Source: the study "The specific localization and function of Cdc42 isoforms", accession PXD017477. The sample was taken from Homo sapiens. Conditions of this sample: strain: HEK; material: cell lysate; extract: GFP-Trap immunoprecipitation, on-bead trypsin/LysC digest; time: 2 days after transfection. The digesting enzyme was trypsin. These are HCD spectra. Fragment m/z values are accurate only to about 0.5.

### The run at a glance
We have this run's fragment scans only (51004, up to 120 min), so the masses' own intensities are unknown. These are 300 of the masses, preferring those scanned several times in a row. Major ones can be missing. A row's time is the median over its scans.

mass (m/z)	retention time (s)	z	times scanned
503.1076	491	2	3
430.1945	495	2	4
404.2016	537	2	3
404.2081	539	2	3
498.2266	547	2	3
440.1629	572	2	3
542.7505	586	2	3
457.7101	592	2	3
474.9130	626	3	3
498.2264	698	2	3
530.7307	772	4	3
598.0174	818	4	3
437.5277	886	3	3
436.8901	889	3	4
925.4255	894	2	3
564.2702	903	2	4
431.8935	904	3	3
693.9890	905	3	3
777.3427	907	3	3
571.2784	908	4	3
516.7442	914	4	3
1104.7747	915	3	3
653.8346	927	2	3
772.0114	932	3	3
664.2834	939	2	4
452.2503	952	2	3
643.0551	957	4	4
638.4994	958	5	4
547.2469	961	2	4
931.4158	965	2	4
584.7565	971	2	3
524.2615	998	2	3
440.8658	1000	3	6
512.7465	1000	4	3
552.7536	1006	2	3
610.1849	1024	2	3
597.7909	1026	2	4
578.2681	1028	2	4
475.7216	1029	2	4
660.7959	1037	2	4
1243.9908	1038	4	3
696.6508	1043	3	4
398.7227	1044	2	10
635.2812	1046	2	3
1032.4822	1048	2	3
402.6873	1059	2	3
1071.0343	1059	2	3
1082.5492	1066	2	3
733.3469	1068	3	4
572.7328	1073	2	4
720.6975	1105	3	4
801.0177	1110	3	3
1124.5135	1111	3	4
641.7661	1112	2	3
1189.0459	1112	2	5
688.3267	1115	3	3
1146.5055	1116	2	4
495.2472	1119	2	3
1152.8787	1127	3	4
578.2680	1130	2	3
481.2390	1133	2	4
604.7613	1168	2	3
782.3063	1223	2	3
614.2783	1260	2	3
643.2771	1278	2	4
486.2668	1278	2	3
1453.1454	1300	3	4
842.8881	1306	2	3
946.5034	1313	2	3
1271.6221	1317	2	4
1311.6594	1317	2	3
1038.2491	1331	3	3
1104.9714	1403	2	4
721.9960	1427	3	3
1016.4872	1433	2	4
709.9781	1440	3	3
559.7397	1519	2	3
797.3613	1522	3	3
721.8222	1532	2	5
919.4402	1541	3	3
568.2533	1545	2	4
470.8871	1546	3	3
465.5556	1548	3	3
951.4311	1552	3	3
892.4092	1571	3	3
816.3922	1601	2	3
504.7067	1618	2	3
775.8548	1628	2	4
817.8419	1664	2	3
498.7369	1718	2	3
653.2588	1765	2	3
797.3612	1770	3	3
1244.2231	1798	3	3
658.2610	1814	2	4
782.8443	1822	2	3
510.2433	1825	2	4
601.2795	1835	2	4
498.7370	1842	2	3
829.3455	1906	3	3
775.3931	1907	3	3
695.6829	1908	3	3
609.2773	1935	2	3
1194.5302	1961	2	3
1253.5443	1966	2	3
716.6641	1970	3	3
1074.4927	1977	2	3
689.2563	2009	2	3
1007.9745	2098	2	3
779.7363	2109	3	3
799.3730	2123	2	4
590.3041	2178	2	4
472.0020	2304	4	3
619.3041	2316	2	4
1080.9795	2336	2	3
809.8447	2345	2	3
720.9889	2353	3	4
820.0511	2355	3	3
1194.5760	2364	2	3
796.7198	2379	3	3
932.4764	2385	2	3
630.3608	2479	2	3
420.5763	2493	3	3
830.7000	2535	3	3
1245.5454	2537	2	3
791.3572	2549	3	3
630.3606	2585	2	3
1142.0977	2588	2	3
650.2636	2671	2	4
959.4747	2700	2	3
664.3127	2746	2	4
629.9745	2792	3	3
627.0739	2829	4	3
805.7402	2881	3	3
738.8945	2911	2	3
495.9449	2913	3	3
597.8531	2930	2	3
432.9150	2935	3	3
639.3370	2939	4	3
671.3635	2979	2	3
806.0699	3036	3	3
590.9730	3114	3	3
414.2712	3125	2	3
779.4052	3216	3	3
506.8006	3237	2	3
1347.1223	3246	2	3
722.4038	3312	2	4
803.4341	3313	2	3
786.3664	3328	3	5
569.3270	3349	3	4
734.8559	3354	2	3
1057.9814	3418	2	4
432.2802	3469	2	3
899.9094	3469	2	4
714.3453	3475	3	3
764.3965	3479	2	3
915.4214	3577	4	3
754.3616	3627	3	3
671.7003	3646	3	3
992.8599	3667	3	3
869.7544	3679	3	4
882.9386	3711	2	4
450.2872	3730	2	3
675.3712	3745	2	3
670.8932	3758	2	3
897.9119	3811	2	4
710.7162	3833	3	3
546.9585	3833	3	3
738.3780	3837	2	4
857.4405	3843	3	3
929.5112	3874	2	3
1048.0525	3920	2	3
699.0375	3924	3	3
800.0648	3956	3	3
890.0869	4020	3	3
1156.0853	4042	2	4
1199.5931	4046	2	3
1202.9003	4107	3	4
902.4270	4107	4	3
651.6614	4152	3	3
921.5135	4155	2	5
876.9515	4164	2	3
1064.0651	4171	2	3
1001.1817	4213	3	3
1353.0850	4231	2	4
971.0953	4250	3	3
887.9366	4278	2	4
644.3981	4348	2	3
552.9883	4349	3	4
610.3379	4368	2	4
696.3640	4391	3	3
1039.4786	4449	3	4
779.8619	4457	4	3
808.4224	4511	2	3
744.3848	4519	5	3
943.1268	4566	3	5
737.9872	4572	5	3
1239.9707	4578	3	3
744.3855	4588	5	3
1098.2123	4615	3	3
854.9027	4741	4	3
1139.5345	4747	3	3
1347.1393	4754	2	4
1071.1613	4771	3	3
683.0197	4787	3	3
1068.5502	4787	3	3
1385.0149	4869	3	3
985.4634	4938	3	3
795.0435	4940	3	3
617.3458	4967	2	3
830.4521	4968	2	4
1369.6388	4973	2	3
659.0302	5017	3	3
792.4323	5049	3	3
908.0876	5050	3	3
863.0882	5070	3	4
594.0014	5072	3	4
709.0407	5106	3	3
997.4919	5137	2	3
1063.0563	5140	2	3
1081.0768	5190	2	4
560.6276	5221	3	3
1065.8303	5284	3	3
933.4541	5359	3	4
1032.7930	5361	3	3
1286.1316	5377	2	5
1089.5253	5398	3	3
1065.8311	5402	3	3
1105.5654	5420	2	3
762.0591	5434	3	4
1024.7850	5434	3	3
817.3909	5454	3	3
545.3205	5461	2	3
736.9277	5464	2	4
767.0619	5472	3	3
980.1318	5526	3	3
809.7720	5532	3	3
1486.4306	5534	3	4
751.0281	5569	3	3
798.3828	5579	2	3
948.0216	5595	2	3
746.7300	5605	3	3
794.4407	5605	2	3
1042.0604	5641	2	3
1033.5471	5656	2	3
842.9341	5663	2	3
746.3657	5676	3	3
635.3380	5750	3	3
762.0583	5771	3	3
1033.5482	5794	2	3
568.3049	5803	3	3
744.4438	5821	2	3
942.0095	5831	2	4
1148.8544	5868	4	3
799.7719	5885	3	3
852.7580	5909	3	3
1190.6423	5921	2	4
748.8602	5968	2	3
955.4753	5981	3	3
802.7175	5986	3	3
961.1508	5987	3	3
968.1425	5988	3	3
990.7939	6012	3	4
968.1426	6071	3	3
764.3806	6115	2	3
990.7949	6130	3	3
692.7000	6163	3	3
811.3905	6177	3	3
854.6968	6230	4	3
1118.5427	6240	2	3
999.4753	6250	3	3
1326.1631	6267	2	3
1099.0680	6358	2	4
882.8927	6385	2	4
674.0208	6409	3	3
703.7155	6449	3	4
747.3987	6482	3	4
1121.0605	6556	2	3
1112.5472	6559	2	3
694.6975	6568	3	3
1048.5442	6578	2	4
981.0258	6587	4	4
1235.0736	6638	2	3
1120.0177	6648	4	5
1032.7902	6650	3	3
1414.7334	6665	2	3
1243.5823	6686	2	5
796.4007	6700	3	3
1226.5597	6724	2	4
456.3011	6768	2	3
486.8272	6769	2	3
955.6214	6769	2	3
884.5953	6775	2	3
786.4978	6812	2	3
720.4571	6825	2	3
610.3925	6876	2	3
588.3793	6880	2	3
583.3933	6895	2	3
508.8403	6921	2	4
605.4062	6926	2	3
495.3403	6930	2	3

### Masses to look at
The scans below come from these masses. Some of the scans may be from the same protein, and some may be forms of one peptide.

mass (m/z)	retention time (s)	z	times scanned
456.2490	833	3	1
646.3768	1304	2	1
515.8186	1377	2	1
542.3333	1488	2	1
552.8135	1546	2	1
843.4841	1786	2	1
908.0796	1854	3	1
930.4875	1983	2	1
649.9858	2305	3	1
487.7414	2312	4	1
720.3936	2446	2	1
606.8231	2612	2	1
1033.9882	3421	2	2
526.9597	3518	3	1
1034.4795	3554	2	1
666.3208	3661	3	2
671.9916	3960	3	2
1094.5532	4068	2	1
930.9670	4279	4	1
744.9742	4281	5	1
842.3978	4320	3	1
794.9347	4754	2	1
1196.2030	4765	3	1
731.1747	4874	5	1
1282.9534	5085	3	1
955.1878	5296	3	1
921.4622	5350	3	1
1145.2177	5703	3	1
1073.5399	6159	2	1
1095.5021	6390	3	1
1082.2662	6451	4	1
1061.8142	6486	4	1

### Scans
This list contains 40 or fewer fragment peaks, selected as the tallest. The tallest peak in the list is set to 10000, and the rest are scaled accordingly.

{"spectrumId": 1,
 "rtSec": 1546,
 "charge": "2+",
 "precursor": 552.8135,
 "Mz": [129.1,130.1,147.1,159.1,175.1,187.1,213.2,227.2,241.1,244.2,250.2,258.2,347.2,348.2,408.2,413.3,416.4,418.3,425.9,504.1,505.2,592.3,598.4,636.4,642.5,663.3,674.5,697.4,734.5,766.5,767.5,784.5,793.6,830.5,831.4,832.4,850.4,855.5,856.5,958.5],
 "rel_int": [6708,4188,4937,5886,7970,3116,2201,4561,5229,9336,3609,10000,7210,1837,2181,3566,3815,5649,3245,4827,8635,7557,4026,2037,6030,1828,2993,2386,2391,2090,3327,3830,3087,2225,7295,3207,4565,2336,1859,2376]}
Best hit: SRLAAVVSACK - 90%
Source protein: DNA-dependent protein kinase catalytic subunit (PRKDC, P78527)
Fragment matches:
147.1	y1
250.2	y2
408.2	y4
244.2	b2
598.4	b6
697.4	b7
784.5	b8
855.5	b9
958.5	b10
129.1	y1-H2O
766.5	b8-H2O

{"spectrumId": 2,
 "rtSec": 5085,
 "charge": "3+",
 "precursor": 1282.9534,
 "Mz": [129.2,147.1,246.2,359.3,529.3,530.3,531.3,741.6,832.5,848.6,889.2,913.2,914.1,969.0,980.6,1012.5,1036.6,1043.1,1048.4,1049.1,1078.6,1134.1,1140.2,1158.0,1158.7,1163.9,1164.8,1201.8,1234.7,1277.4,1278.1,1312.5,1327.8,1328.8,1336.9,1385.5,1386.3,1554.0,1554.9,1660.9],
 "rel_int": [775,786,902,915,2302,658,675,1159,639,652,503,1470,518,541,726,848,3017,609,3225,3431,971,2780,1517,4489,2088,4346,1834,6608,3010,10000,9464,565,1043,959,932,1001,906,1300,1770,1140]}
Best hit: EQRDPTVHDDVLELEMDELNRHECMAPLTALVK - 90%
Source protein: DNA-dependent protein kinase catalytic subunit (PRKDC, P78527)
Fragment matches:
147.1	y1
246.2	y2
359.3	y3
531.3	y5
741.6	y7
1312.5	y12
848.6	y15²⁺
913.2	y16²⁺
1278.1	y22²⁺
1385.5	y24²⁺
529.3	b4
1078.6	b9
889.2	b15²⁺
1336.9	b22²⁺
969.0	b24³⁺
1554.0	b26²⁺
1140.2	b29³⁺
1163.9	b30³⁺
1234.7	b32³⁺
129.2	y1-H2O
1158.7	y11-NH3
1134.1	b29-H2O³⁺
1327.8	y23²⁺ or b22-H2O²⁺
1277.4	p-H2O³⁺
530.3	b4 M+1

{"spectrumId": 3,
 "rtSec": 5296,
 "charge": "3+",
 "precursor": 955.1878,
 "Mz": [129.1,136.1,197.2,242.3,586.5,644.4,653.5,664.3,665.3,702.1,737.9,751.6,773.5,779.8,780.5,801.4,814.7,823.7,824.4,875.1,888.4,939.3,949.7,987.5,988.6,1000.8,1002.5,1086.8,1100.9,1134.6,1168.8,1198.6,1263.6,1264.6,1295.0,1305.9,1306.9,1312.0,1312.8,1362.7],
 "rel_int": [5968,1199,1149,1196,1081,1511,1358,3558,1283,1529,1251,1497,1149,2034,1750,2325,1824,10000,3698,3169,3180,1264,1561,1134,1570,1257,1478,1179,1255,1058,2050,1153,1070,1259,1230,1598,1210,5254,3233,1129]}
Best hit: LKPVELRELLNPVVEFVSHPSTTCR - 90%
Source protein: DNA-dependent protein kinase catalytic subunit (PRKDC, P78527)
Fragment matches:
664.3	y6
801.4	y7
888.4	y8
987.5	y9
1134.6	y10
1263.6	y11
1362.7	y12
779.8	y14²⁺
1312.0	y23²⁺
875.1	y23³⁺
242.3	b2
1305.9	b11
653.5	b11²⁺
702.1	b12²⁺
751.6	b13²⁺
939.3	b16²⁺
988.6	b17²⁺
1100.9	b19²⁺
665.3	y6 M+1
1306.9	b11 M+1

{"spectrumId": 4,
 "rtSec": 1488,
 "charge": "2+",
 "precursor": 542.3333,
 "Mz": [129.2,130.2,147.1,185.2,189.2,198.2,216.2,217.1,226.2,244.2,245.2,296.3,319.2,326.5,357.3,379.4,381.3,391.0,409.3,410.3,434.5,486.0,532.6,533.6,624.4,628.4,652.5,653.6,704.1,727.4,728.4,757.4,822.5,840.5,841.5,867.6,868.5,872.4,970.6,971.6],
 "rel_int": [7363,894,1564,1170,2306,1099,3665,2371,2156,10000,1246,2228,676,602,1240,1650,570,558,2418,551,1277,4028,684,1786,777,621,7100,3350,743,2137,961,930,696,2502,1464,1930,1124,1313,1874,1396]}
Best hit: ICSKPVVLPK - 90%
Source protein: DNA-dependent protein kinase catalytic subunit (PRKDC, P78527)
Fragment matches:
147.1	y1
244.2	y2
357.3	y3
652.5	y6
391.0	y7²⁺
867.6	y8
434.5	y8²⁺
970.6	y9
486.0	y9²⁺
217.1	b2
628.4	b6
727.4	b7
840.5	b8
129.2	y1-H2O
226.2	y2-H2O
822.5	b8-H2O
189.2	a2
533.6	p-H2O²⁺
653.6	y6 M+1
728.4	b7 M+1
841.5	b8 M+1
868.5	y8 M+1
971.6	y9 M+1

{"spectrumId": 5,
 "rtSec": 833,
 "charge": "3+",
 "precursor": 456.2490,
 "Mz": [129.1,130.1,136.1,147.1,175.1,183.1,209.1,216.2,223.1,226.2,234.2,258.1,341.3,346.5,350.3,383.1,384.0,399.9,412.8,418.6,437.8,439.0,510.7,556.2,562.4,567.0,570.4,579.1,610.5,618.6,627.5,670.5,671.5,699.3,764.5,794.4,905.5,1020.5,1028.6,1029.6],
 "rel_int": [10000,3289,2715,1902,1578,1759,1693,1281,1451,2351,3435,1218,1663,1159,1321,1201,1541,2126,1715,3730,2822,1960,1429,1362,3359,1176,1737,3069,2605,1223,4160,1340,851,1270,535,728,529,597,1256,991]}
Best hit: LPKDDVHAKESK - 99%
Source protein: DNA-dependent protein kinase catalytic subunit (PRKDC, P78527)
Fragment matches:
147.1	y1
234.2	y2
562.4	y5
699.3	y6
350.3	y6²⁺
399.9	y7²⁺
1028.6	y9
579.1	y10²⁺
627.5	y11²⁺
418.6	y11³⁺
129.1	y1-H2O
216.2	y2-H2O
341.3	y6-H2O²⁺
618.6	y11-H2O²⁺
183.1	a2
1029.6	y9 M+1

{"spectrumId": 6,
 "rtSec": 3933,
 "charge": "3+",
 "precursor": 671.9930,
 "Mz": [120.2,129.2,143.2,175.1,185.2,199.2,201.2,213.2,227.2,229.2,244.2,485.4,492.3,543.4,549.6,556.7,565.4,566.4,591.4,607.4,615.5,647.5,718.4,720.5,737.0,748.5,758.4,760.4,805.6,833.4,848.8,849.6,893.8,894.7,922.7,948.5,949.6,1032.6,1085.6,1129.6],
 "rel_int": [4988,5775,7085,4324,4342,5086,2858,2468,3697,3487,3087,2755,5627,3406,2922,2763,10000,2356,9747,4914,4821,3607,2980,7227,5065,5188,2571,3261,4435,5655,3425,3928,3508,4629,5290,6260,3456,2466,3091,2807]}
Best hit: GLFSHMQQHDILDTLCR - 90%
Source protein: Ubiquitin carboxyl-terminal hydrolase 34 (USP34, Q70CQ2)
Fragment matches:
175.1	y1
492.3	y4
720.5	y6
833.4	y7
948.5	y8
1085.6	y9
543.4	y9²⁺
737.0	y12²⁺
805.6	y13²⁺
848.8	y14²⁺
922.7	y15²⁺
615.5	y15³⁺
591.4	b10²⁺
143.2	a2
607.4	y5 or y10²⁺
120.2	immonium F
949.6	y8 M+1

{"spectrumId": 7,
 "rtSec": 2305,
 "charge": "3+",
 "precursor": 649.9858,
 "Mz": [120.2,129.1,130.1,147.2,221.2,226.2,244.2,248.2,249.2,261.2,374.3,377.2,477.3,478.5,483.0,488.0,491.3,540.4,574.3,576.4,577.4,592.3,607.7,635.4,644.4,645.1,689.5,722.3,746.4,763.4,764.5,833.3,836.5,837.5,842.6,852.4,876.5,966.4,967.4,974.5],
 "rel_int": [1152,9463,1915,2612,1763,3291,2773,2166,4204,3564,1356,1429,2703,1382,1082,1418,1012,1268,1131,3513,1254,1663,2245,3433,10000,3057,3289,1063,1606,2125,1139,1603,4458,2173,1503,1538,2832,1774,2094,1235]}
Best hit: QHQNTMEDKFIVCLNK - 90%
Source protein: DNA-dependent protein kinase catalytic subunit (PRKDC, P78527)
Fragment matches:
147.2	y1
261.2	y2
374.3	y3
477.3	y4
576.4	y5
689.5	y6
836.5	y7
483.0	y8²⁺
540.4	y9²⁺
607.7	y15³⁺
129.1	y1-H2O
244.2	y2-NH3
248.2	b2-H2O
249.2	b2-NH3
377.2	b3-NH3
592.3	b5-NH3
722.3	b6-H2O
852.4	b7-NH3
967.4	b8-NH3
491.3	b4-NH3 or b12³⁺
644.4	p-H2O³⁺
120.2	immonium F
577.4	y5 M+1
837.5	y7 M+1

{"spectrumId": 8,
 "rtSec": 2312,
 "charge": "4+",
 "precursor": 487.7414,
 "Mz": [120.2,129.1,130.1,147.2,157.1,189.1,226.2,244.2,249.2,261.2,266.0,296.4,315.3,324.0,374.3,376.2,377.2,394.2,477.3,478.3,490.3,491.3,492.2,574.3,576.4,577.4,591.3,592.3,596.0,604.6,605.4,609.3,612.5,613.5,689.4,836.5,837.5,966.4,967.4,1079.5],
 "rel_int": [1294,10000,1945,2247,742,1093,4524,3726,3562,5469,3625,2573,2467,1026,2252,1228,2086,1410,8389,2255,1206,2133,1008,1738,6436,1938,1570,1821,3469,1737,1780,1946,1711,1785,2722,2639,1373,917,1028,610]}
Same neutral mass as scan 7, in a different charge state and at about the same time. The peaks in common include scan 7's y1, y2, y3, y4, y5, y6 and y7.
Best hit: QHQNTMEDKFIVCLNK - 90%
Source protein: DNA-dependent protein kinase catalytic subunit (PRKDC, P78527)
Fragment matches:
147.2	y1
261.2	y2
374.3	y3
477.3	y4
576.4	y5
689.4	y6
836.5	y7
1079.5	y9
266.0	b2
394.2	b3
609.3	b5
129.1	y1-H2O
244.2	y2-NH3
249.2	b2-NH3
376.2	b3-H2O
377.2	b3-NH3
490.3	b4-H2O
491.3	b4-NH3
591.3	b5-H2O
592.3	b5-NH3
966.4	b8-H2O
967.4	b8-NH3
120.2	immonium F
478.3	y4 M+1
577.4	y5 M+1
837.5	y7 M+1

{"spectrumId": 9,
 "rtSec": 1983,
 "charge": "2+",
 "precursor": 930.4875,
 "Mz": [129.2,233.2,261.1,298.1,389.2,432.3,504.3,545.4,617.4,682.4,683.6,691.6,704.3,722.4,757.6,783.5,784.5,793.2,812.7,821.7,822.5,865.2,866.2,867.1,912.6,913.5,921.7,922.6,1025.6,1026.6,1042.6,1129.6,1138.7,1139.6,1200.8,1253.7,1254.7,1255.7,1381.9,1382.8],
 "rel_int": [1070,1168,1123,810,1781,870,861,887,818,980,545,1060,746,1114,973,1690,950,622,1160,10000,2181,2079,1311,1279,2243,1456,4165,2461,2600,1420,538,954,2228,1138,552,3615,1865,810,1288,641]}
Best hit: MSPYKDILETHLREK - 99%
Source protein: DNA-dependent protein kinase catalytic subunit (PRKDC, P78527)
Fragment matches:
432.3	y3
545.4	y4
682.4	y5
783.5	y6
912.6	y7
1025.6	y8
1138.7	y9
1253.7	y10
1381.9	y11
691.6	y11²⁺
821.7	y13²⁺
865.2	y14²⁺
722.4	b6
793.2	b13²⁺
129.2	y1-H2O
812.7	y13-H2O²⁺
298.1	b3-H2O
704.3	b6-H2O
921.7	p-H2O²⁺
683.6	y5 M+1
784.5	y6 M+1
913.5	y7 M+1
1026.6	y8 M+1
1139.6	y9 M+1
1254.7	y10 M+1
1382.8	y11 M+1

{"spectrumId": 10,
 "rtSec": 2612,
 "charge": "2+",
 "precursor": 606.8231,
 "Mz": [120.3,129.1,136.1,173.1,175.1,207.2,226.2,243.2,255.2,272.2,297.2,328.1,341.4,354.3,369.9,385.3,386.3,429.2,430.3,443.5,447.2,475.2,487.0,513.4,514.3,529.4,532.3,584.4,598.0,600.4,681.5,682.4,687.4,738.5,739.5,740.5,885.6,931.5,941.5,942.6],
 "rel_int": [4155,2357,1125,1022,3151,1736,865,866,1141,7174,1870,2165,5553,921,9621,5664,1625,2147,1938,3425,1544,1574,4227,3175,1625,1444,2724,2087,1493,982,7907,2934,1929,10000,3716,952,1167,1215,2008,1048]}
Best hit: [-17.0265]-QESFGPAKLPR - 99%
Source protein: Cdc42 effector protein 3 (CDC42EP3, Q9UKI2)
Fragment matches:
175.1	y1
272.2	y2
385.3	y3
513.4	y4
584.4	y5
681.5	y6
341.4	y6²⁺
738.5	y7
369.9	y7²⁺
885.6	y8
443.5	y8²⁺
487.0	y9²⁺
328.1	b3
475.2	b4
532.3	b5
941.5	b9
255.2	y2-NH3
447.2	a4
598.0	p-H2O²⁺
120.3	immonium F
386.3	y3 M+1
682.4	y6 M+1
739.5	y7 M+1
942.6	b9 M+1

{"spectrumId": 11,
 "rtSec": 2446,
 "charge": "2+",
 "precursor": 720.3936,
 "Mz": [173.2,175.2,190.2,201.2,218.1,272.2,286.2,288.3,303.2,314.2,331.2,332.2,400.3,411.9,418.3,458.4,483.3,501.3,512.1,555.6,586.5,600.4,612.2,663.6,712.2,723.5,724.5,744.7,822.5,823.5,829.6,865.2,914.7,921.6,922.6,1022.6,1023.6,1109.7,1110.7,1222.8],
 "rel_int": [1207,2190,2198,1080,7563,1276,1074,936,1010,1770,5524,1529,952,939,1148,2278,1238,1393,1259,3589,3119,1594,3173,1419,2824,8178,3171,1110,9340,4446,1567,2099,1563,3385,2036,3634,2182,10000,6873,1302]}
Best hit: NCISTVVHQGLIR - 90%
Source protein: DNA-dependent protein kinase catalytic subunit (PRKDC, P78527)
Fragment matches:
175.2	y1
288.3	y2
458.4	y4
586.5	y5
723.5	y6
822.5	y7
411.9	y7²⁺
921.6	y8
1022.6	y9
512.1	y9²⁺
1109.7	y10
555.6	y10²⁺
1222.8	y11
612.2	y11²⁺
663.6	y12²⁺
218.1	b2
331.2	b3
418.3	b4
201.2	b2-NH3
314.2	b3-NH3
400.3	b4-H2O
501.3	b5-H2O
600.4	b6-H2O
190.2	a2
303.2	a3
724.5	y6 M+1
823.5	y7 M+1
922.6	y8 M+1
1023.6	y9 M+1
1110.7	y10 M+1

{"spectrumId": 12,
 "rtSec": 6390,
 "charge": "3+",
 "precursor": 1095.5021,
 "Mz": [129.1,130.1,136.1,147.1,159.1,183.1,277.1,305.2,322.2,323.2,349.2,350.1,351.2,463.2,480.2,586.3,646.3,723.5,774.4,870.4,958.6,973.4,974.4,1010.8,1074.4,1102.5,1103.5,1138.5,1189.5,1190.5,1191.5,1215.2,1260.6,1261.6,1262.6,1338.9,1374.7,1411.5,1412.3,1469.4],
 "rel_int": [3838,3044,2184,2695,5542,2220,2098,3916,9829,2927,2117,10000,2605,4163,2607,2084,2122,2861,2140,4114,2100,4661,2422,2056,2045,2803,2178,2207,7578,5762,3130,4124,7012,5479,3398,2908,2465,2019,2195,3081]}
Best hit: WYLFNDAEVKPFDSAQLASECFGGEMTTK - 90%
Source protein: Ubiquitin carboxyl-terminal hydrolase 34 (USP34, Q70CQ2)
Fragment matches:
147.1	y1
349.2	y3
480.2	y4
305.2	y5²⁺
723.5	y7
870.4	y8
973.4	y9
1102.5	y10
1189.5	y11
1260.6	y12
1074.4	y20²⁺
1411.5	y26²⁺
350.1	b2
463.2	b3
1138.5	b9
1338.9	b24²⁺
129.1	y1-H2O
322.2	a2
136.1	immonium Y
159.1	immonium W
351.2	b2 M+1
974.4	y9 M+1
1103.5	y10 M+1
1190.5	y11 M+1
1261.6	y12 M+1

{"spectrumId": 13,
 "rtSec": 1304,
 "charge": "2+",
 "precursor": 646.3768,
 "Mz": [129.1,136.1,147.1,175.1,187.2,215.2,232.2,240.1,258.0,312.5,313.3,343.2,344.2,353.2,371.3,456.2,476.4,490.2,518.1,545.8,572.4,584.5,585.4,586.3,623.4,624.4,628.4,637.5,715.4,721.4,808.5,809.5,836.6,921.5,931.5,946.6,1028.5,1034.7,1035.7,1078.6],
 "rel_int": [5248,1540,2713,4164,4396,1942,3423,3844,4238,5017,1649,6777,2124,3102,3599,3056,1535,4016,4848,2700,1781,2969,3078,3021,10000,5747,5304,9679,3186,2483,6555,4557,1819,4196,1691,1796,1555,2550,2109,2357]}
Best hit: EQLLSHKLPAR - 99%
Source protein: E3 ubiquitin-protein ligase listerin (LTN1, O94822)
Fragment matches:
175.1	y1
456.2	y4
584.5	y5
721.4	y6
808.5	y7
921.5	y8
1034.7	y9
518.1	y9²⁺
258.0	b2
371.3	b3
836.6	b7
240.1	b2-H2O
353.2	b3-H2O
931.5	b8-H2O
1028.5	b9-H2O
343.2	y3 or a3
637.5	p-H2O²⁺
1035.7	y9 M+1

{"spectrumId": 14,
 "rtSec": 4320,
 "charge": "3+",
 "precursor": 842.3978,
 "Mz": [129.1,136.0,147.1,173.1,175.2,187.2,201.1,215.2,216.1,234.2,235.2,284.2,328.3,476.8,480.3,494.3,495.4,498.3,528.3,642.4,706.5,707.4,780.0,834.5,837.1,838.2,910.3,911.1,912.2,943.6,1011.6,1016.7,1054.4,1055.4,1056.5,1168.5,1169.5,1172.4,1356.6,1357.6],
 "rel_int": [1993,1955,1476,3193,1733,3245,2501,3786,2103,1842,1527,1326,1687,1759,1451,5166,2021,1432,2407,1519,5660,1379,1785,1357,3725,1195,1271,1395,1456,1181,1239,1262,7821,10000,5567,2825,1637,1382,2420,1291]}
Best hit: SLLDTREHCLNEFNFPDPYSK - 90%
Source protein: 4'-phosphopantetheine phosphatase (PANK4, Q9NVE7)
Fragment matches:
147.1	y1
234.2	y2
494.3	y4
201.1	b2
215.2	b4²⁺
476.8	b8²⁺
1055.4	b9
528.3	b9²⁺
1168.5	b10
780.0	b13²⁺
837.1	b14²⁺
910.3	b15²⁺
1016.7	b17²⁺
129.1	y1-H2O
173.1	a2
706.5	b12²⁺ or y6
136.0	immonium Y
495.4	y4 M+1
1056.5	b9 M+1
1169.5	b10 M+1

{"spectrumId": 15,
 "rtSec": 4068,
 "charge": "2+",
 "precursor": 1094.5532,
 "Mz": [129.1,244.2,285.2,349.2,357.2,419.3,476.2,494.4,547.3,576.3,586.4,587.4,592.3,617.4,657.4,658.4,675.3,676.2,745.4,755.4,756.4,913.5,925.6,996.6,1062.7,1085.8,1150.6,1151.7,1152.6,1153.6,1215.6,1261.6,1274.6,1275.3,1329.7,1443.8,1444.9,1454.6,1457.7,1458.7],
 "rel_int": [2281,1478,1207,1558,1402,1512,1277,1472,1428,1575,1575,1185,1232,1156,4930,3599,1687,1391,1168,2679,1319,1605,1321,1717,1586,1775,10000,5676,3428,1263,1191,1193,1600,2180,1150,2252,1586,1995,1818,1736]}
Best hit: IKDFLQGSSCIAGIYNETTK - 90%
Source protein: Desmoplakin (DSP, P15924)
Fragment matches:
349.2	y3
592.3	y5
755.4	y6
925.6	y8
996.6	y9
1443.8	y14
357.2	b3
617.4	b5
745.4	b6
129.1	y1-H2O
1062.7	b10-NH3
1085.8	p-H2O²⁺
756.4	y6 M+1
1444.9	y14 M+1

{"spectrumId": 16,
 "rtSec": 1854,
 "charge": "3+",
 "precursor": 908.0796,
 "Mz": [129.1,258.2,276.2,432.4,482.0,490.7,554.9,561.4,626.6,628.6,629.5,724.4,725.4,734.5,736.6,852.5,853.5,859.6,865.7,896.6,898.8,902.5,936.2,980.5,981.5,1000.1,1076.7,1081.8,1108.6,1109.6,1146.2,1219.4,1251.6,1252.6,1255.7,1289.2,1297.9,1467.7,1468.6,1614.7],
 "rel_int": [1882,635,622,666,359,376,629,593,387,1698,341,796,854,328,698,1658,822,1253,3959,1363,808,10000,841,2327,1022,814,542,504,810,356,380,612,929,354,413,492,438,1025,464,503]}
Best hit: EKLCYVALDSEQEM[+15.9949]AMAASSSSVEK - 50%; alternatively EKLCYVALDSEQEMAM[+15.9949]AASSSSVEK - 40%
Source protein: Putative beta-actin-like protein 3 (POTEKP, Q9BYX7)
Fragment matches for the leading candidate:
276.2	y2
865.7	y9
1251.6	b11
626.6	b11²⁺
129.1	y1-H2O
1252.6	b11 M+1

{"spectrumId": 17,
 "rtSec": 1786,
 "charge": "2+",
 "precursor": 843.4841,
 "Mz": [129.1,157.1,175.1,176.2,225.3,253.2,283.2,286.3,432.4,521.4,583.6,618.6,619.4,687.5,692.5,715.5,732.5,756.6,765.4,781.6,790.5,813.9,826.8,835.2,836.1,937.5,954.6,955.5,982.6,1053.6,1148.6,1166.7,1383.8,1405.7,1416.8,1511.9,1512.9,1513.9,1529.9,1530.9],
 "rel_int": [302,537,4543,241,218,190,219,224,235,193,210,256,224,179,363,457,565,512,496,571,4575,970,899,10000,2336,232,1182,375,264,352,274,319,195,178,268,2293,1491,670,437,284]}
Best hit: RLYSLALHPNAFKR - 99%
Source protein: DNA-dependent protein kinase catalytic subunit (PRKDC, P78527)
Fragment matches:
175.1	y1
521.4	y4
732.5	y6
982.6	y8
1053.6	y9
1166.7	y10
1416.8	y12
1529.9	y13
765.4	y13²⁺
954.6	b8
1383.8	b12
692.5	b12²⁺
1511.9	b13
157.1	y1-H2O
286.3	y2-NH3
432.4	y3-H2O
715.5	y6-NH3
253.2	b2-NH3
687.5	b6-NH3
937.5	b8-NH3
1148.6	b10-NH3
129.1	a1
955.5	b8 M+1
1512.9	b13 M+1
1530.9	y13 M+1

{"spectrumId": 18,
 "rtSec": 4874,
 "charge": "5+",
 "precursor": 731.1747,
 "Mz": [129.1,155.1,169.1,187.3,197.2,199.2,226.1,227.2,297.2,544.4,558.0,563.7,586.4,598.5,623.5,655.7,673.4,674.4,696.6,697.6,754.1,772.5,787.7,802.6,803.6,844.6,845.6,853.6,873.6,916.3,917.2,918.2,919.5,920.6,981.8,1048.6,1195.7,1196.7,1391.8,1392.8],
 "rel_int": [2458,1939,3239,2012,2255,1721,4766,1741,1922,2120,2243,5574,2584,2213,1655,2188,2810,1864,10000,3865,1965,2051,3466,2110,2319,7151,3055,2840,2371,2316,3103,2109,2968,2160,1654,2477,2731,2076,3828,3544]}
Best hit: CPPGVVPACHNSKDTVTISGPQAPVFEFVEQLRK at M+1 - 85%
Source protein: Fatty acid synthase (FASN, P49327)
Fragment matches:
544.4	y4
673.4	y5
772.5	y6
919.5	y7
1048.6	y8
1195.7	y9
598.5	y9²⁺
1391.8	y11
696.6	y11²⁺
844.6	y14²⁺
803.6	b16²⁺
129.1	y1-H2O
754.1	b15²⁺ or b23³⁺
920.6	y7 M+1
1196.7	y9 M+1
1392.8	y11 M+1

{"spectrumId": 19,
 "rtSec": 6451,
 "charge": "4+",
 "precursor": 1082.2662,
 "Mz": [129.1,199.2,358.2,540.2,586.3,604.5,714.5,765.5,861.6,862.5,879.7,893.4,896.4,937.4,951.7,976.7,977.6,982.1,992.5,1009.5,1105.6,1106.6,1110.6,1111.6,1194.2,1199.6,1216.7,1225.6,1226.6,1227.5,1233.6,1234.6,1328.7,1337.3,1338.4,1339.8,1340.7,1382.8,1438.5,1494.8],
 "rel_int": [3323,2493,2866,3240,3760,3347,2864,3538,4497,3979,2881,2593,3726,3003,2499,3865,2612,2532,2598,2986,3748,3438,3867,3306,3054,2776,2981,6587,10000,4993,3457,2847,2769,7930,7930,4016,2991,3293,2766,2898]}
Best hit: RGYFNEELSEILSDPSDDTKGFFDPNTEENLTYLQLK at M+1 - 45%
Source protein: Desmoplakin (DSP, P15924), if the peptide is right
Fragment matches:
765.5	y6
896.4	b7
1009.5	b8
1225.6	b10
861.6	y7-NH3
129.1	a1 or y1-H2O
992.5	y8 or b8-NH3

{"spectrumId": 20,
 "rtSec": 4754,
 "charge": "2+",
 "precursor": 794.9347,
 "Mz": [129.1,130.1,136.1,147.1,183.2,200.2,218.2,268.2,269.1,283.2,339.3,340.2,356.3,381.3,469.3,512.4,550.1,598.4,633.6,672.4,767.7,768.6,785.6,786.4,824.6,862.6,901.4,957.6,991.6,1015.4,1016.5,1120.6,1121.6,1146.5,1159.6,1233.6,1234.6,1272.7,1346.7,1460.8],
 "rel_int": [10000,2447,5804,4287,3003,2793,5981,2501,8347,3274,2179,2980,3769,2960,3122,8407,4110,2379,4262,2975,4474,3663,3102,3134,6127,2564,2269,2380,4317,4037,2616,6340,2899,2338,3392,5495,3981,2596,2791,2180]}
Best hit: KNILEESLCELVAK - 90%
Source protein: DNA-dependent protein kinase catalytic subunit (PRKDC, P78527)
Fragment matches:
147.1	y1
218.2	y2
862.6	y8
991.6	y9
1120.6	y10
1233.6	y11
1346.7	y12
1460.8	y13
356.3	b3
469.3	b4
598.4	b5
1159.6	b10
1272.7	b11
129.1	y1-H2O
200.2	y2-H2O
339.3	b3-NH3
1121.6	y10 M+1
1234.6	y11 M+1

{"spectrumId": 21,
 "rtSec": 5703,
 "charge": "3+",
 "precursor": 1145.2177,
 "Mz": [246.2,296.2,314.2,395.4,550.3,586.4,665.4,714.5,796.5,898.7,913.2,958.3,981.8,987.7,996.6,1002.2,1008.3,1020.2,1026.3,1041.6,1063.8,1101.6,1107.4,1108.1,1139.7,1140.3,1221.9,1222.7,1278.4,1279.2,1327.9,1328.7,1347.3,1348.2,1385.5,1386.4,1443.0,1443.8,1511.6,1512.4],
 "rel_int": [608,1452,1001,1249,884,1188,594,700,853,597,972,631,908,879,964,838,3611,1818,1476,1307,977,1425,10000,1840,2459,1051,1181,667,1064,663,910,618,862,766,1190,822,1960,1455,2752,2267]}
Against scan 2, the neutral mass is about 413.21 Da lighter. Recurring here: that scan's y2, y16²⁺, y22²⁺ and y24²⁺. Moved by the same mass, divided by the ion's charge: scan 2's b9 to 665.4 (b6 here), b26²⁺ to 1347.3 (b23²⁺ here).
Best hit: DPTVHDDVLELEMDELNRHECMAPLTALVK - 90%
Source protein: DNA-dependent protein kinase catalytic subunit (PRKDC, P78527)
Fragment matches:
246.2	y2
913.2	y16²⁺
1221.9	y21²⁺
1278.4	y22²⁺
1327.9	y23²⁺
1385.5	y24²⁺
1511.6	y26²⁺
1008.3	y26³⁺
1107.4	y29³⁺
314.2	b3
550.3	b5
665.4	b6
1347.3	b23²⁺
898.7	b23³⁺
1063.8	b28³⁺
296.2	b3-H2O
1443.0	y25²⁺ or b25-H2O²⁺

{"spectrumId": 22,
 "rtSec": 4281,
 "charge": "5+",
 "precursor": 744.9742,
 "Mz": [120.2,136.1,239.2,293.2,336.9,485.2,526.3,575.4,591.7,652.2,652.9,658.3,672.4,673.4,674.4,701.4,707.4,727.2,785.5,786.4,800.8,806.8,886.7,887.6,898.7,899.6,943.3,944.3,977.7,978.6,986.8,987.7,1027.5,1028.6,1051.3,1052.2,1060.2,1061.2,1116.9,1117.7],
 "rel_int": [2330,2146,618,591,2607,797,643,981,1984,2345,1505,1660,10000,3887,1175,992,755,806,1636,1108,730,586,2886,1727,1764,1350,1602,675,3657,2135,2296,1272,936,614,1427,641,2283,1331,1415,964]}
Best hit: HTIHIGKEGQHDVFGDISFLQGNYELLPGNQEK - 90%
Source protein: Cdc42 effector protein 3 (CDC42EP3, Q9UKI2)
Fragment matches:
575.4	y5
672.4	y6
336.9	y6²⁺
785.5	y7
898.7	y8
1027.5	y9
652.9	y11²⁺
239.2	b2
727.2	b13²⁺
886.7	b16²⁺
591.7	b16³⁺
943.3	b17²⁺
986.8	b18²⁺
658.3	b18³⁺
1060.2	b19²⁺
707.4	b19³⁺
1116.9	b20²⁺
806.8	b22³⁺
977.7	b18-H2O²⁺
1051.3	b19-H2O²⁺
120.2	immonium F
136.1	immonium Y
673.4	y6 M+1
1028.6	y9 M+1

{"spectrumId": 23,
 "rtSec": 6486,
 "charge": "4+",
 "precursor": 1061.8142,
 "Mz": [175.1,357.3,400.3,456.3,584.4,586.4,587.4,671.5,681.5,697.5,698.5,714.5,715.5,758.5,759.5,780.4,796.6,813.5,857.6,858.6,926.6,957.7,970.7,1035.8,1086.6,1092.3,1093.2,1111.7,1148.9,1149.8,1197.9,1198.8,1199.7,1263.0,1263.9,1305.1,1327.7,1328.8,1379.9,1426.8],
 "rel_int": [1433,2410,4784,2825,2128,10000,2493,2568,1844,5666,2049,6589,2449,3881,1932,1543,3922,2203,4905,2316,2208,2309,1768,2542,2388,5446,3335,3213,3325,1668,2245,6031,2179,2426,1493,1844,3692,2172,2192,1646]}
Best hit: RRHEGLPGLAVQWGAIGDVGILVETMSTNDTIVSGTLPQR - 90%
Source protein: Fatty acid synthase (FASN, P49327)
Fragment matches:
175.1	y1
400.3	y3
671.5	y6
758.5	y7
857.6	y8
970.7	y9
957.7	b18²⁺
1035.8	b20²⁺
1092.3	b21²⁺
1148.9	b22²⁺
1263.0	b24²⁺
759.5	y7 M+1
858.6	y8 M+1

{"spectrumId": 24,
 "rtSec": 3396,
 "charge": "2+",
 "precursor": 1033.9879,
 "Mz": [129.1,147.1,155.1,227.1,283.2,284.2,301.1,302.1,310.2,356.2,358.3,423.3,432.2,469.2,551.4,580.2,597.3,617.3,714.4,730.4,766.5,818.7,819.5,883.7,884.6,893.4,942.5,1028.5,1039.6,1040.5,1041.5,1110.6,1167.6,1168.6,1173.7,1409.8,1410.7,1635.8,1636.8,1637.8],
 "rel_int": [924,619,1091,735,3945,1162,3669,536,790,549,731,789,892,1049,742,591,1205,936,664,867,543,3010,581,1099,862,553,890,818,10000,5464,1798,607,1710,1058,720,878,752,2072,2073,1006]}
Best hit: ATQMPEGGQGAPPMYQLYK - 99%
Source protein: DNA-dependent protein kinase catalytic subunit (PRKDC, P78527)
Fragment matches:
147.1	y1
310.2	y2
423.3	y3
551.4	y4
714.4	y5
942.5	y7
1039.6	y8
1110.6	y9
1167.6	y10
1409.8	y13
1635.8	y15
818.7	y15²⁺
883.7	y16²⁺
301.1	b3
432.2	b4
1028.5	b11
129.1	y1-H2O
155.1	b2-H2O
283.2	b3-H2O
1040.5	y8 M+1
1168.6	y10 M+1
1410.7	y13 M+1
1636.8	y15 M+1

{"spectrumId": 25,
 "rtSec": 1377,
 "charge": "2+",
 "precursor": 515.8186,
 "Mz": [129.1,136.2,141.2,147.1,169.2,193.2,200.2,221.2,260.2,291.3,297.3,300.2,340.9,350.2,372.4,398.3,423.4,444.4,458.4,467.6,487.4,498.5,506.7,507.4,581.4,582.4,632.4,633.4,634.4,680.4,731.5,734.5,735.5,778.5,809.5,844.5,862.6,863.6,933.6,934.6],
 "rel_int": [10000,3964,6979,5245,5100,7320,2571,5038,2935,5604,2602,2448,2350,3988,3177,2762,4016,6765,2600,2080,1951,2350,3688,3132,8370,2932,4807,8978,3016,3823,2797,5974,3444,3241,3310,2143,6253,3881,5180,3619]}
Best hit: PAKTPIYLK - 99%
Source protein: Cdc42 effector protein 3 (CDC42EP3, Q9UKI2)
Fragment matches:
147.1	y1
260.2	y2
423.4	y3
633.4	y5
734.5	y6
862.6	y7
933.6	y8
467.6	y8²⁺
169.2	b2
297.3	b3
398.3	b4
129.1	y1-H2O
844.5	y7-H2O
458.4	y8-H2O²⁺
141.2	a2
506.7	p-H2O²⁺
136.2	immonium Y
634.4	y5 M+1
735.5	y6 M+1
863.6	y7 M+1
934.6	y8 M+1

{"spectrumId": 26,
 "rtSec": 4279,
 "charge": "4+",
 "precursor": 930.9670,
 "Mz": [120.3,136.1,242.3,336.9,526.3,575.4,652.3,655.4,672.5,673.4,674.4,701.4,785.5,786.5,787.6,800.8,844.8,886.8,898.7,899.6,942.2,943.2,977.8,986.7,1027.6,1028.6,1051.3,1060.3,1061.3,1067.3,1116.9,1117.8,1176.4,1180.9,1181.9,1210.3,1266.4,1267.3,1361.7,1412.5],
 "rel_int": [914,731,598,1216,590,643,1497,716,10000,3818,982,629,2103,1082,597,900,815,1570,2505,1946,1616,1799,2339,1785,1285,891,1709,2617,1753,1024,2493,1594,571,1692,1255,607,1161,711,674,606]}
Same neutral mass as scan 22, in a different charge state and at about the same time. Shared peaks include that scan's b19²⁺, b20²⁺, y5, y6, y6²⁺, y7, y8 and y9.
Best hit: HTIHIGKEGQHDVFGDISFLQGNYELLPGNQEK - 99%
Source protein: Cdc42 effector protein 3 (CDC42EP3, Q9UKI2)
Fragment matches:
575.4	y5
672.5	y6
336.9	y6²⁺
785.5	y7
898.7	y8
1027.6	y9
1361.7	y12
886.8	b16²⁺
943.2	b17²⁺
986.7	b18²⁺
1060.3	b19²⁺
1116.9	b20²⁺
1180.9	b21²⁺
1266.4	b23²⁺
844.8	b23³⁺
1412.5	b25²⁺
942.2	b25³⁺
655.4	y6-NH3
977.8	b18-H2O²⁺
1051.3	b19-H2O²⁺
800.8	b14²⁺ or b22-H2O³⁺
120.3	immonium F
136.1	immonium Y
673.4	y6 M+1
786.5	y7 M+1
1028.6	y9 M+1

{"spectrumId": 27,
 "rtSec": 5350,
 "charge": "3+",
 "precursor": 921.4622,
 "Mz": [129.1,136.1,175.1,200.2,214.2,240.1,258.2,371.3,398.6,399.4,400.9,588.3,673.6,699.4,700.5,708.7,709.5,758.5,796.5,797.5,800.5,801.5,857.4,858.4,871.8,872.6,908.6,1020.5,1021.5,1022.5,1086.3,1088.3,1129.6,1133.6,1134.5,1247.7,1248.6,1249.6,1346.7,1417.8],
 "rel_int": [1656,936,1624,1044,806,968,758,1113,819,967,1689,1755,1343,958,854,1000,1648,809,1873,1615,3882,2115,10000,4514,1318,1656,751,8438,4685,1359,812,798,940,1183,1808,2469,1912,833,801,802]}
Best hit: EKITAQSIEELCAVNLYGPDAQVDR - 90%
Source protein: DNA-dependent protein kinase catalytic subunit (PRKDC, P78527)
Fragment matches:
175.1	y1
588.3	y5
800.5	y7
400.9	y7²⁺
857.4	y8
1020.5	y9
1133.6	y10
1247.7	y11
1346.7	y12
1417.8	y13
709.5	y13²⁺
258.2	b2
371.3	b3
1129.6	b10
673.6	b12²⁺
1088.3	b20²⁺
240.1	b2-H2O
758.5	b7 or b14²⁺
136.1	immonium Y
801.5	y7 M+1
858.4	y8 M+1
1021.5	y9 M+1
1248.6	y11 M+1

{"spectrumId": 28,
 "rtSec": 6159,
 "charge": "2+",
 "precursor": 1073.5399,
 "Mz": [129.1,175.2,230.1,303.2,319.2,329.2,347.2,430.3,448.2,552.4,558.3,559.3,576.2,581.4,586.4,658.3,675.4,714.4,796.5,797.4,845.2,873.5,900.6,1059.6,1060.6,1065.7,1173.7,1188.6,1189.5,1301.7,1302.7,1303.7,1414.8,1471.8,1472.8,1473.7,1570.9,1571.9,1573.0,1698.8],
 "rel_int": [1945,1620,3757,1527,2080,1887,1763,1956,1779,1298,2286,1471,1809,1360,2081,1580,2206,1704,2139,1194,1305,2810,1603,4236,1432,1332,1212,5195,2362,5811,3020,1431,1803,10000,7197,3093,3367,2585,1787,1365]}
Best hit: GSCVTQVGLLESVYEMFRK - 90%
Source protein: DNA-dependent protein kinase catalytic subunit (PRKDC, P78527)
Fragment matches:
303.2	y2
581.4	y4
873.5	y6
1059.6	y8
1188.6	y9
1301.7	y10
1414.8	y11
1471.8	y12
1570.9	y13
1698.8	y14
900.6	y15²⁺
347.2	b4
448.2	b5
576.2	b6
675.4	b7
129.1	y1-H2O
230.1	b3-H2O
329.2	b4-H2O
430.3	b5-H2O
558.3	b6-H2O
658.3	b7-NH3
714.4	b8-H2O
319.2	a4
1060.6	y8 M+1
1189.5	y9 M+1
1302.7	y10 M+1
1472.8	y12 M+1
1571.9	y13 M+1

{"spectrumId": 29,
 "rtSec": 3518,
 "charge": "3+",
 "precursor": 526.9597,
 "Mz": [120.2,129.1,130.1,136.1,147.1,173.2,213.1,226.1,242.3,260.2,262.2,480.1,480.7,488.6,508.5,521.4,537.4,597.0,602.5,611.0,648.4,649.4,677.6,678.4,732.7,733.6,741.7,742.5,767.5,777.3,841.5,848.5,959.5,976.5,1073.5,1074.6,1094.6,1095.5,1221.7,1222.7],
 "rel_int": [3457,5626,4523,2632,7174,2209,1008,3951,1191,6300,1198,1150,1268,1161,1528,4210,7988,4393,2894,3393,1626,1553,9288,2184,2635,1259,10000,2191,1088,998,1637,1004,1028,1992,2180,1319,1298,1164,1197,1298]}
Best hit: PQTSREIFNFVLK - 99%
Source protein: DNA-dependent protein kinase catalytic subunit (PRKDC, P78527)
Fragment matches:
147.1	y1
260.2	y2
767.5	y6
677.6	y11²⁺
741.7	y12²⁺
226.1	b2
959.5	b8
480.7	b8²⁺
1073.5	b9
537.4	b9²⁺
611.0	b10²⁺
129.1	y1-H2O
242.3	y2-H2O
521.4	p-H2O³⁺
120.2	immonium F
1074.6	b9 M+1

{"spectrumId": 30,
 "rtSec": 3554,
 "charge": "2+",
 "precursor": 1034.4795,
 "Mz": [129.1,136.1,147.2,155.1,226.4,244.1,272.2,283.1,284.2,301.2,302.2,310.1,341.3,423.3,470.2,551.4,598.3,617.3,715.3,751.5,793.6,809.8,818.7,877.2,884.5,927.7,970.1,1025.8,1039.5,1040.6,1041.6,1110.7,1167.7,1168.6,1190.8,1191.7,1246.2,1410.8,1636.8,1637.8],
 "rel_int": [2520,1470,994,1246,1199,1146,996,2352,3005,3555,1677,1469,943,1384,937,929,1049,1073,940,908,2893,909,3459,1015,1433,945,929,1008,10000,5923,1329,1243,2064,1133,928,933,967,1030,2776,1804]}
Against scan 24, the neutral mass is about 0.98 Da heavier. The peaks in common include that scan's y1, y2, y3, y4, y8, y9, y10 and y15²⁺.
Best hit: ATQMPEGGQ[+0.9840]GAPPMYQLYK - 90%
Source protein: DNA-dependent protein kinase catalytic subunit (PRKDC, P78527)
Fragment matches:
147.2	y1
310.1	y2
423.3	y3
551.4	y4
1039.5	y8
1110.7	y9
1167.7	y10
1410.8	y13
1636.8	y15
818.7	y15²⁺
884.5	y16²⁺
301.2	b3
715.3	b7
129.1	y1-H2O
155.1	b2-H2O
283.1	b3-H2O
284.2	b3-NH3
1025.8	p-H2O²⁺
136.1	immonium Y
1040.6	y8 M+1
1168.6	y10 M+1
1637.8	y15 M+1

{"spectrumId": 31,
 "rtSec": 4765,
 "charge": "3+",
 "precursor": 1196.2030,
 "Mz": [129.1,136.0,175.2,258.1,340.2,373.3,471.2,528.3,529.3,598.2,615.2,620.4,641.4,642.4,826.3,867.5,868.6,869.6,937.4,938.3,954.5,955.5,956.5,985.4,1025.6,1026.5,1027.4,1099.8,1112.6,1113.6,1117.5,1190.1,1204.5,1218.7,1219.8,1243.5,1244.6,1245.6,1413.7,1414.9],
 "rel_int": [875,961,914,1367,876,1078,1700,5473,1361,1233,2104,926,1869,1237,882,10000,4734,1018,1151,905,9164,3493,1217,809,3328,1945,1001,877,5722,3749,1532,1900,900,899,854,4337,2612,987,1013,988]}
Best hit: GAEQDNPNQYSWGENYAGSSGLM[+15.9949]SASPELGPAQR at M+2 - 45%; alternatively GAEQDNPNQYSW[+15.9949]GENYAGSSGLMSASPELGPAQR at M+2 - 40%
Source protein: 4'-phosphopantetheine phosphatase (PANK4, Q9NVE7)
Fragment matches for the leading candidate:
175.2	y1
471.2	y4
528.3	y5
641.4	y6
867.5	y8
954.5	y9
1025.6	y10
1112.6	y11
129.1	b2
258.1	b3
615.2	b6
826.3	b8
1117.5	b10
1204.5	b11
598.2	b6-NH3
937.4	b9-NH3 or y9-NH3
136.0	immonium Y
529.3	y5 M+1
868.6	y8 M+1
955.5	y9 M+1
1026.5	y10 M+1
1113.6	y11 M+1

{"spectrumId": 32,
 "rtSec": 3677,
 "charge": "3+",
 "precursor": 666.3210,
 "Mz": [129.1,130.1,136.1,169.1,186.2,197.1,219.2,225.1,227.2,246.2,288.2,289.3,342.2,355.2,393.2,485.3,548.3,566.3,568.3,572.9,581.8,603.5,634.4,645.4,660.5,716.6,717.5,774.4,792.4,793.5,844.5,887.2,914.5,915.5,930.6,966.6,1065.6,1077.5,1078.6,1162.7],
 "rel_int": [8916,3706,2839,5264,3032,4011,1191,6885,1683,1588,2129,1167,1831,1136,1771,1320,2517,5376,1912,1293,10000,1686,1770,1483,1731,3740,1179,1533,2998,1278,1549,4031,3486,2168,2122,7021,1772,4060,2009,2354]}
Best hit: HSPEDPEKYSCFALFVK - 90%
Source protein: DNA-dependent protein kinase catalytic subunit (PRKDC, P78527)
Fragment matches:
246.2	y2
393.2	y3
914.5	y8
1077.5	y9
603.5	y10²⁺
716.6	y12²⁺
887.2	y15²⁺
930.6	y16²⁺
225.1	b2
566.3	b5
792.4	b7
129.1	y1-H2O
548.3	b5-H2O
1065.6	b9-H2O
197.1	a2
774.4	b7-H2O or y13²⁺
660.5	p-H2O³⁺
136.1	immonium Y
793.5	b7 M+1
915.5	y8 M+1
1078.6	y9 M+1

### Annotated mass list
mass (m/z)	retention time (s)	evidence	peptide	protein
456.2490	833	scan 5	LPKDDVHAKESK	PRKDC
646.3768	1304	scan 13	EQLLSHKLPAR	LTN1
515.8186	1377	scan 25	PAKTPIYLK	CDC42EP3
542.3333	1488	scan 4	ICSKPVVLPK	PRKDC
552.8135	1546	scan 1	SRLAAVVSACK	PRKDC
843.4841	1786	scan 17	RLYSLALHPNAFKR	PRKDC
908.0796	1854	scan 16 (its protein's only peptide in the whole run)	EKLCYVALDSEQEM[+15.9949]AMAASSSSVEK (site uncertain)	POTEKP (rests on one peptide)
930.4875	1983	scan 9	MSPYKDILETHLREK	PRKDC
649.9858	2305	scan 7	QHQNTMEDKFIVCLNK	PRKDC
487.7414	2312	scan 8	QHQNTMEDKFIVCLNK	PRKDC
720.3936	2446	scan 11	NCISTVVHQGLIR	PRKDC
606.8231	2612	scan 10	[-17.0265]-QESFGPAKLPR	CDC42EP3
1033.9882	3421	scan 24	ATQMPEGGQGAPPMYQLYK	PRKDC
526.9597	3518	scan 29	PQTSREIFNFVLK	PRKDC
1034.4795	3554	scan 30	ATQMPEGGQ[+0.9840]GAPPMYQLYK	PRKDC
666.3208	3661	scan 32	HSPEDPEKYSCFALFVK	PRKDC
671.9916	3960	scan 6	GLFSHMQQHDILDTLCR	USP34
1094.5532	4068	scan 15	IKDFLQGSSCIAGIYNETTK	DSP
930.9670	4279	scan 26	HTIHIGKEGQHDVFGDISFLQGNYELLPGNQEK	CDC42EP3
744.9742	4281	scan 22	HTIHIGKEGQHDVFGDISFLQGNYELLPGNQEK	CDC42EP3
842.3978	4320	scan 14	SLLDTREHCLNEFNFPDPYSK	PANK4
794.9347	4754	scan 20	KNILEESLCELVAK	PRKDC
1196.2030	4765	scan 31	GAEQDNPNQYSWGENYAGSSGLM[+15.9949]SASPELGPAQR at M+2 (site uncertain)	PANK4
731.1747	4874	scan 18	CPPGVVPACHNSKDTVTISGPQAPVFEFVEQLRK at M+1	FASN
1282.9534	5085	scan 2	EQRDPTVHDDVLELEMDELNRHECMAPLTALVK	PRKDC
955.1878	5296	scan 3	LKPVELRELLNPVVEFVSHPSTTCR	PRKDC
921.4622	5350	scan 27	EKITAQSIEELCAVNLYGPDAQVDR	PRKDC
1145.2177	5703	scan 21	DPTVHDDVLELEMDELNRHECMAPLTALVK	PRKDC
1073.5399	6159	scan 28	GSCVTQVGLLESVYEMFRK	PRKDC
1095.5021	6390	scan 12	WYLFNDAEVKPFDSAQLASECFGGEMTTK	USP34
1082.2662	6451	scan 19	RGYFNEELSEILSDPSDDTKGFFDPNTEENLTYLQLK at M+1 (only a guess)	DSP, if the peptide is right
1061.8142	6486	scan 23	RRHEGLPGLAVQWGAIGDVGILVETMSTNDTIVSGTLPQR	FASN

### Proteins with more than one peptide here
- Scans 1, 2, 3, 4, 5, 7, 8, 9, 11, 17, 20, 21, 24, 27, 28, 29, 30 and 32: 16 peptides of DNA-dependent protein kinase catalytic subunit (PRKDC, P78527). These scans cover residues 242-254, 477-499, 693-709, 945-963, 1062-1075, 1408-1456, 1789-1807, 1884-1895, 2070-2102, 2334-2347, 2351-2366 and 2446-2470 of its 4128 residues.
- Scans 6 and 12: 2 peptides of Ubiquitin carboxyl-terminal hydrolase 34 (USP34, Q70CQ2). These scans cover residues 2183-2211 and 3509-3525 of its 3546 residues.
- Scans 10, 22, 25 and 26: 3 peptides of Cdc42 effector protein 3 (CDC42EP3, Q9UKI2). These scans cover residues 2-10, 40-72 and 132-142 of its 254 residues.
- Scans 14 and 31: 2 peptides of 4'-phosphopantetheine phosphatase (PANK4, Q9NVE7). These scans cover residues 368-401 and 505-525 of its 773 residues.
- Scans 18 and 23: 2 peptides of Fatty acid synthase (FASN, P49327). These scans cover residues 634-667 and 2048-2087 of its 2511 residues.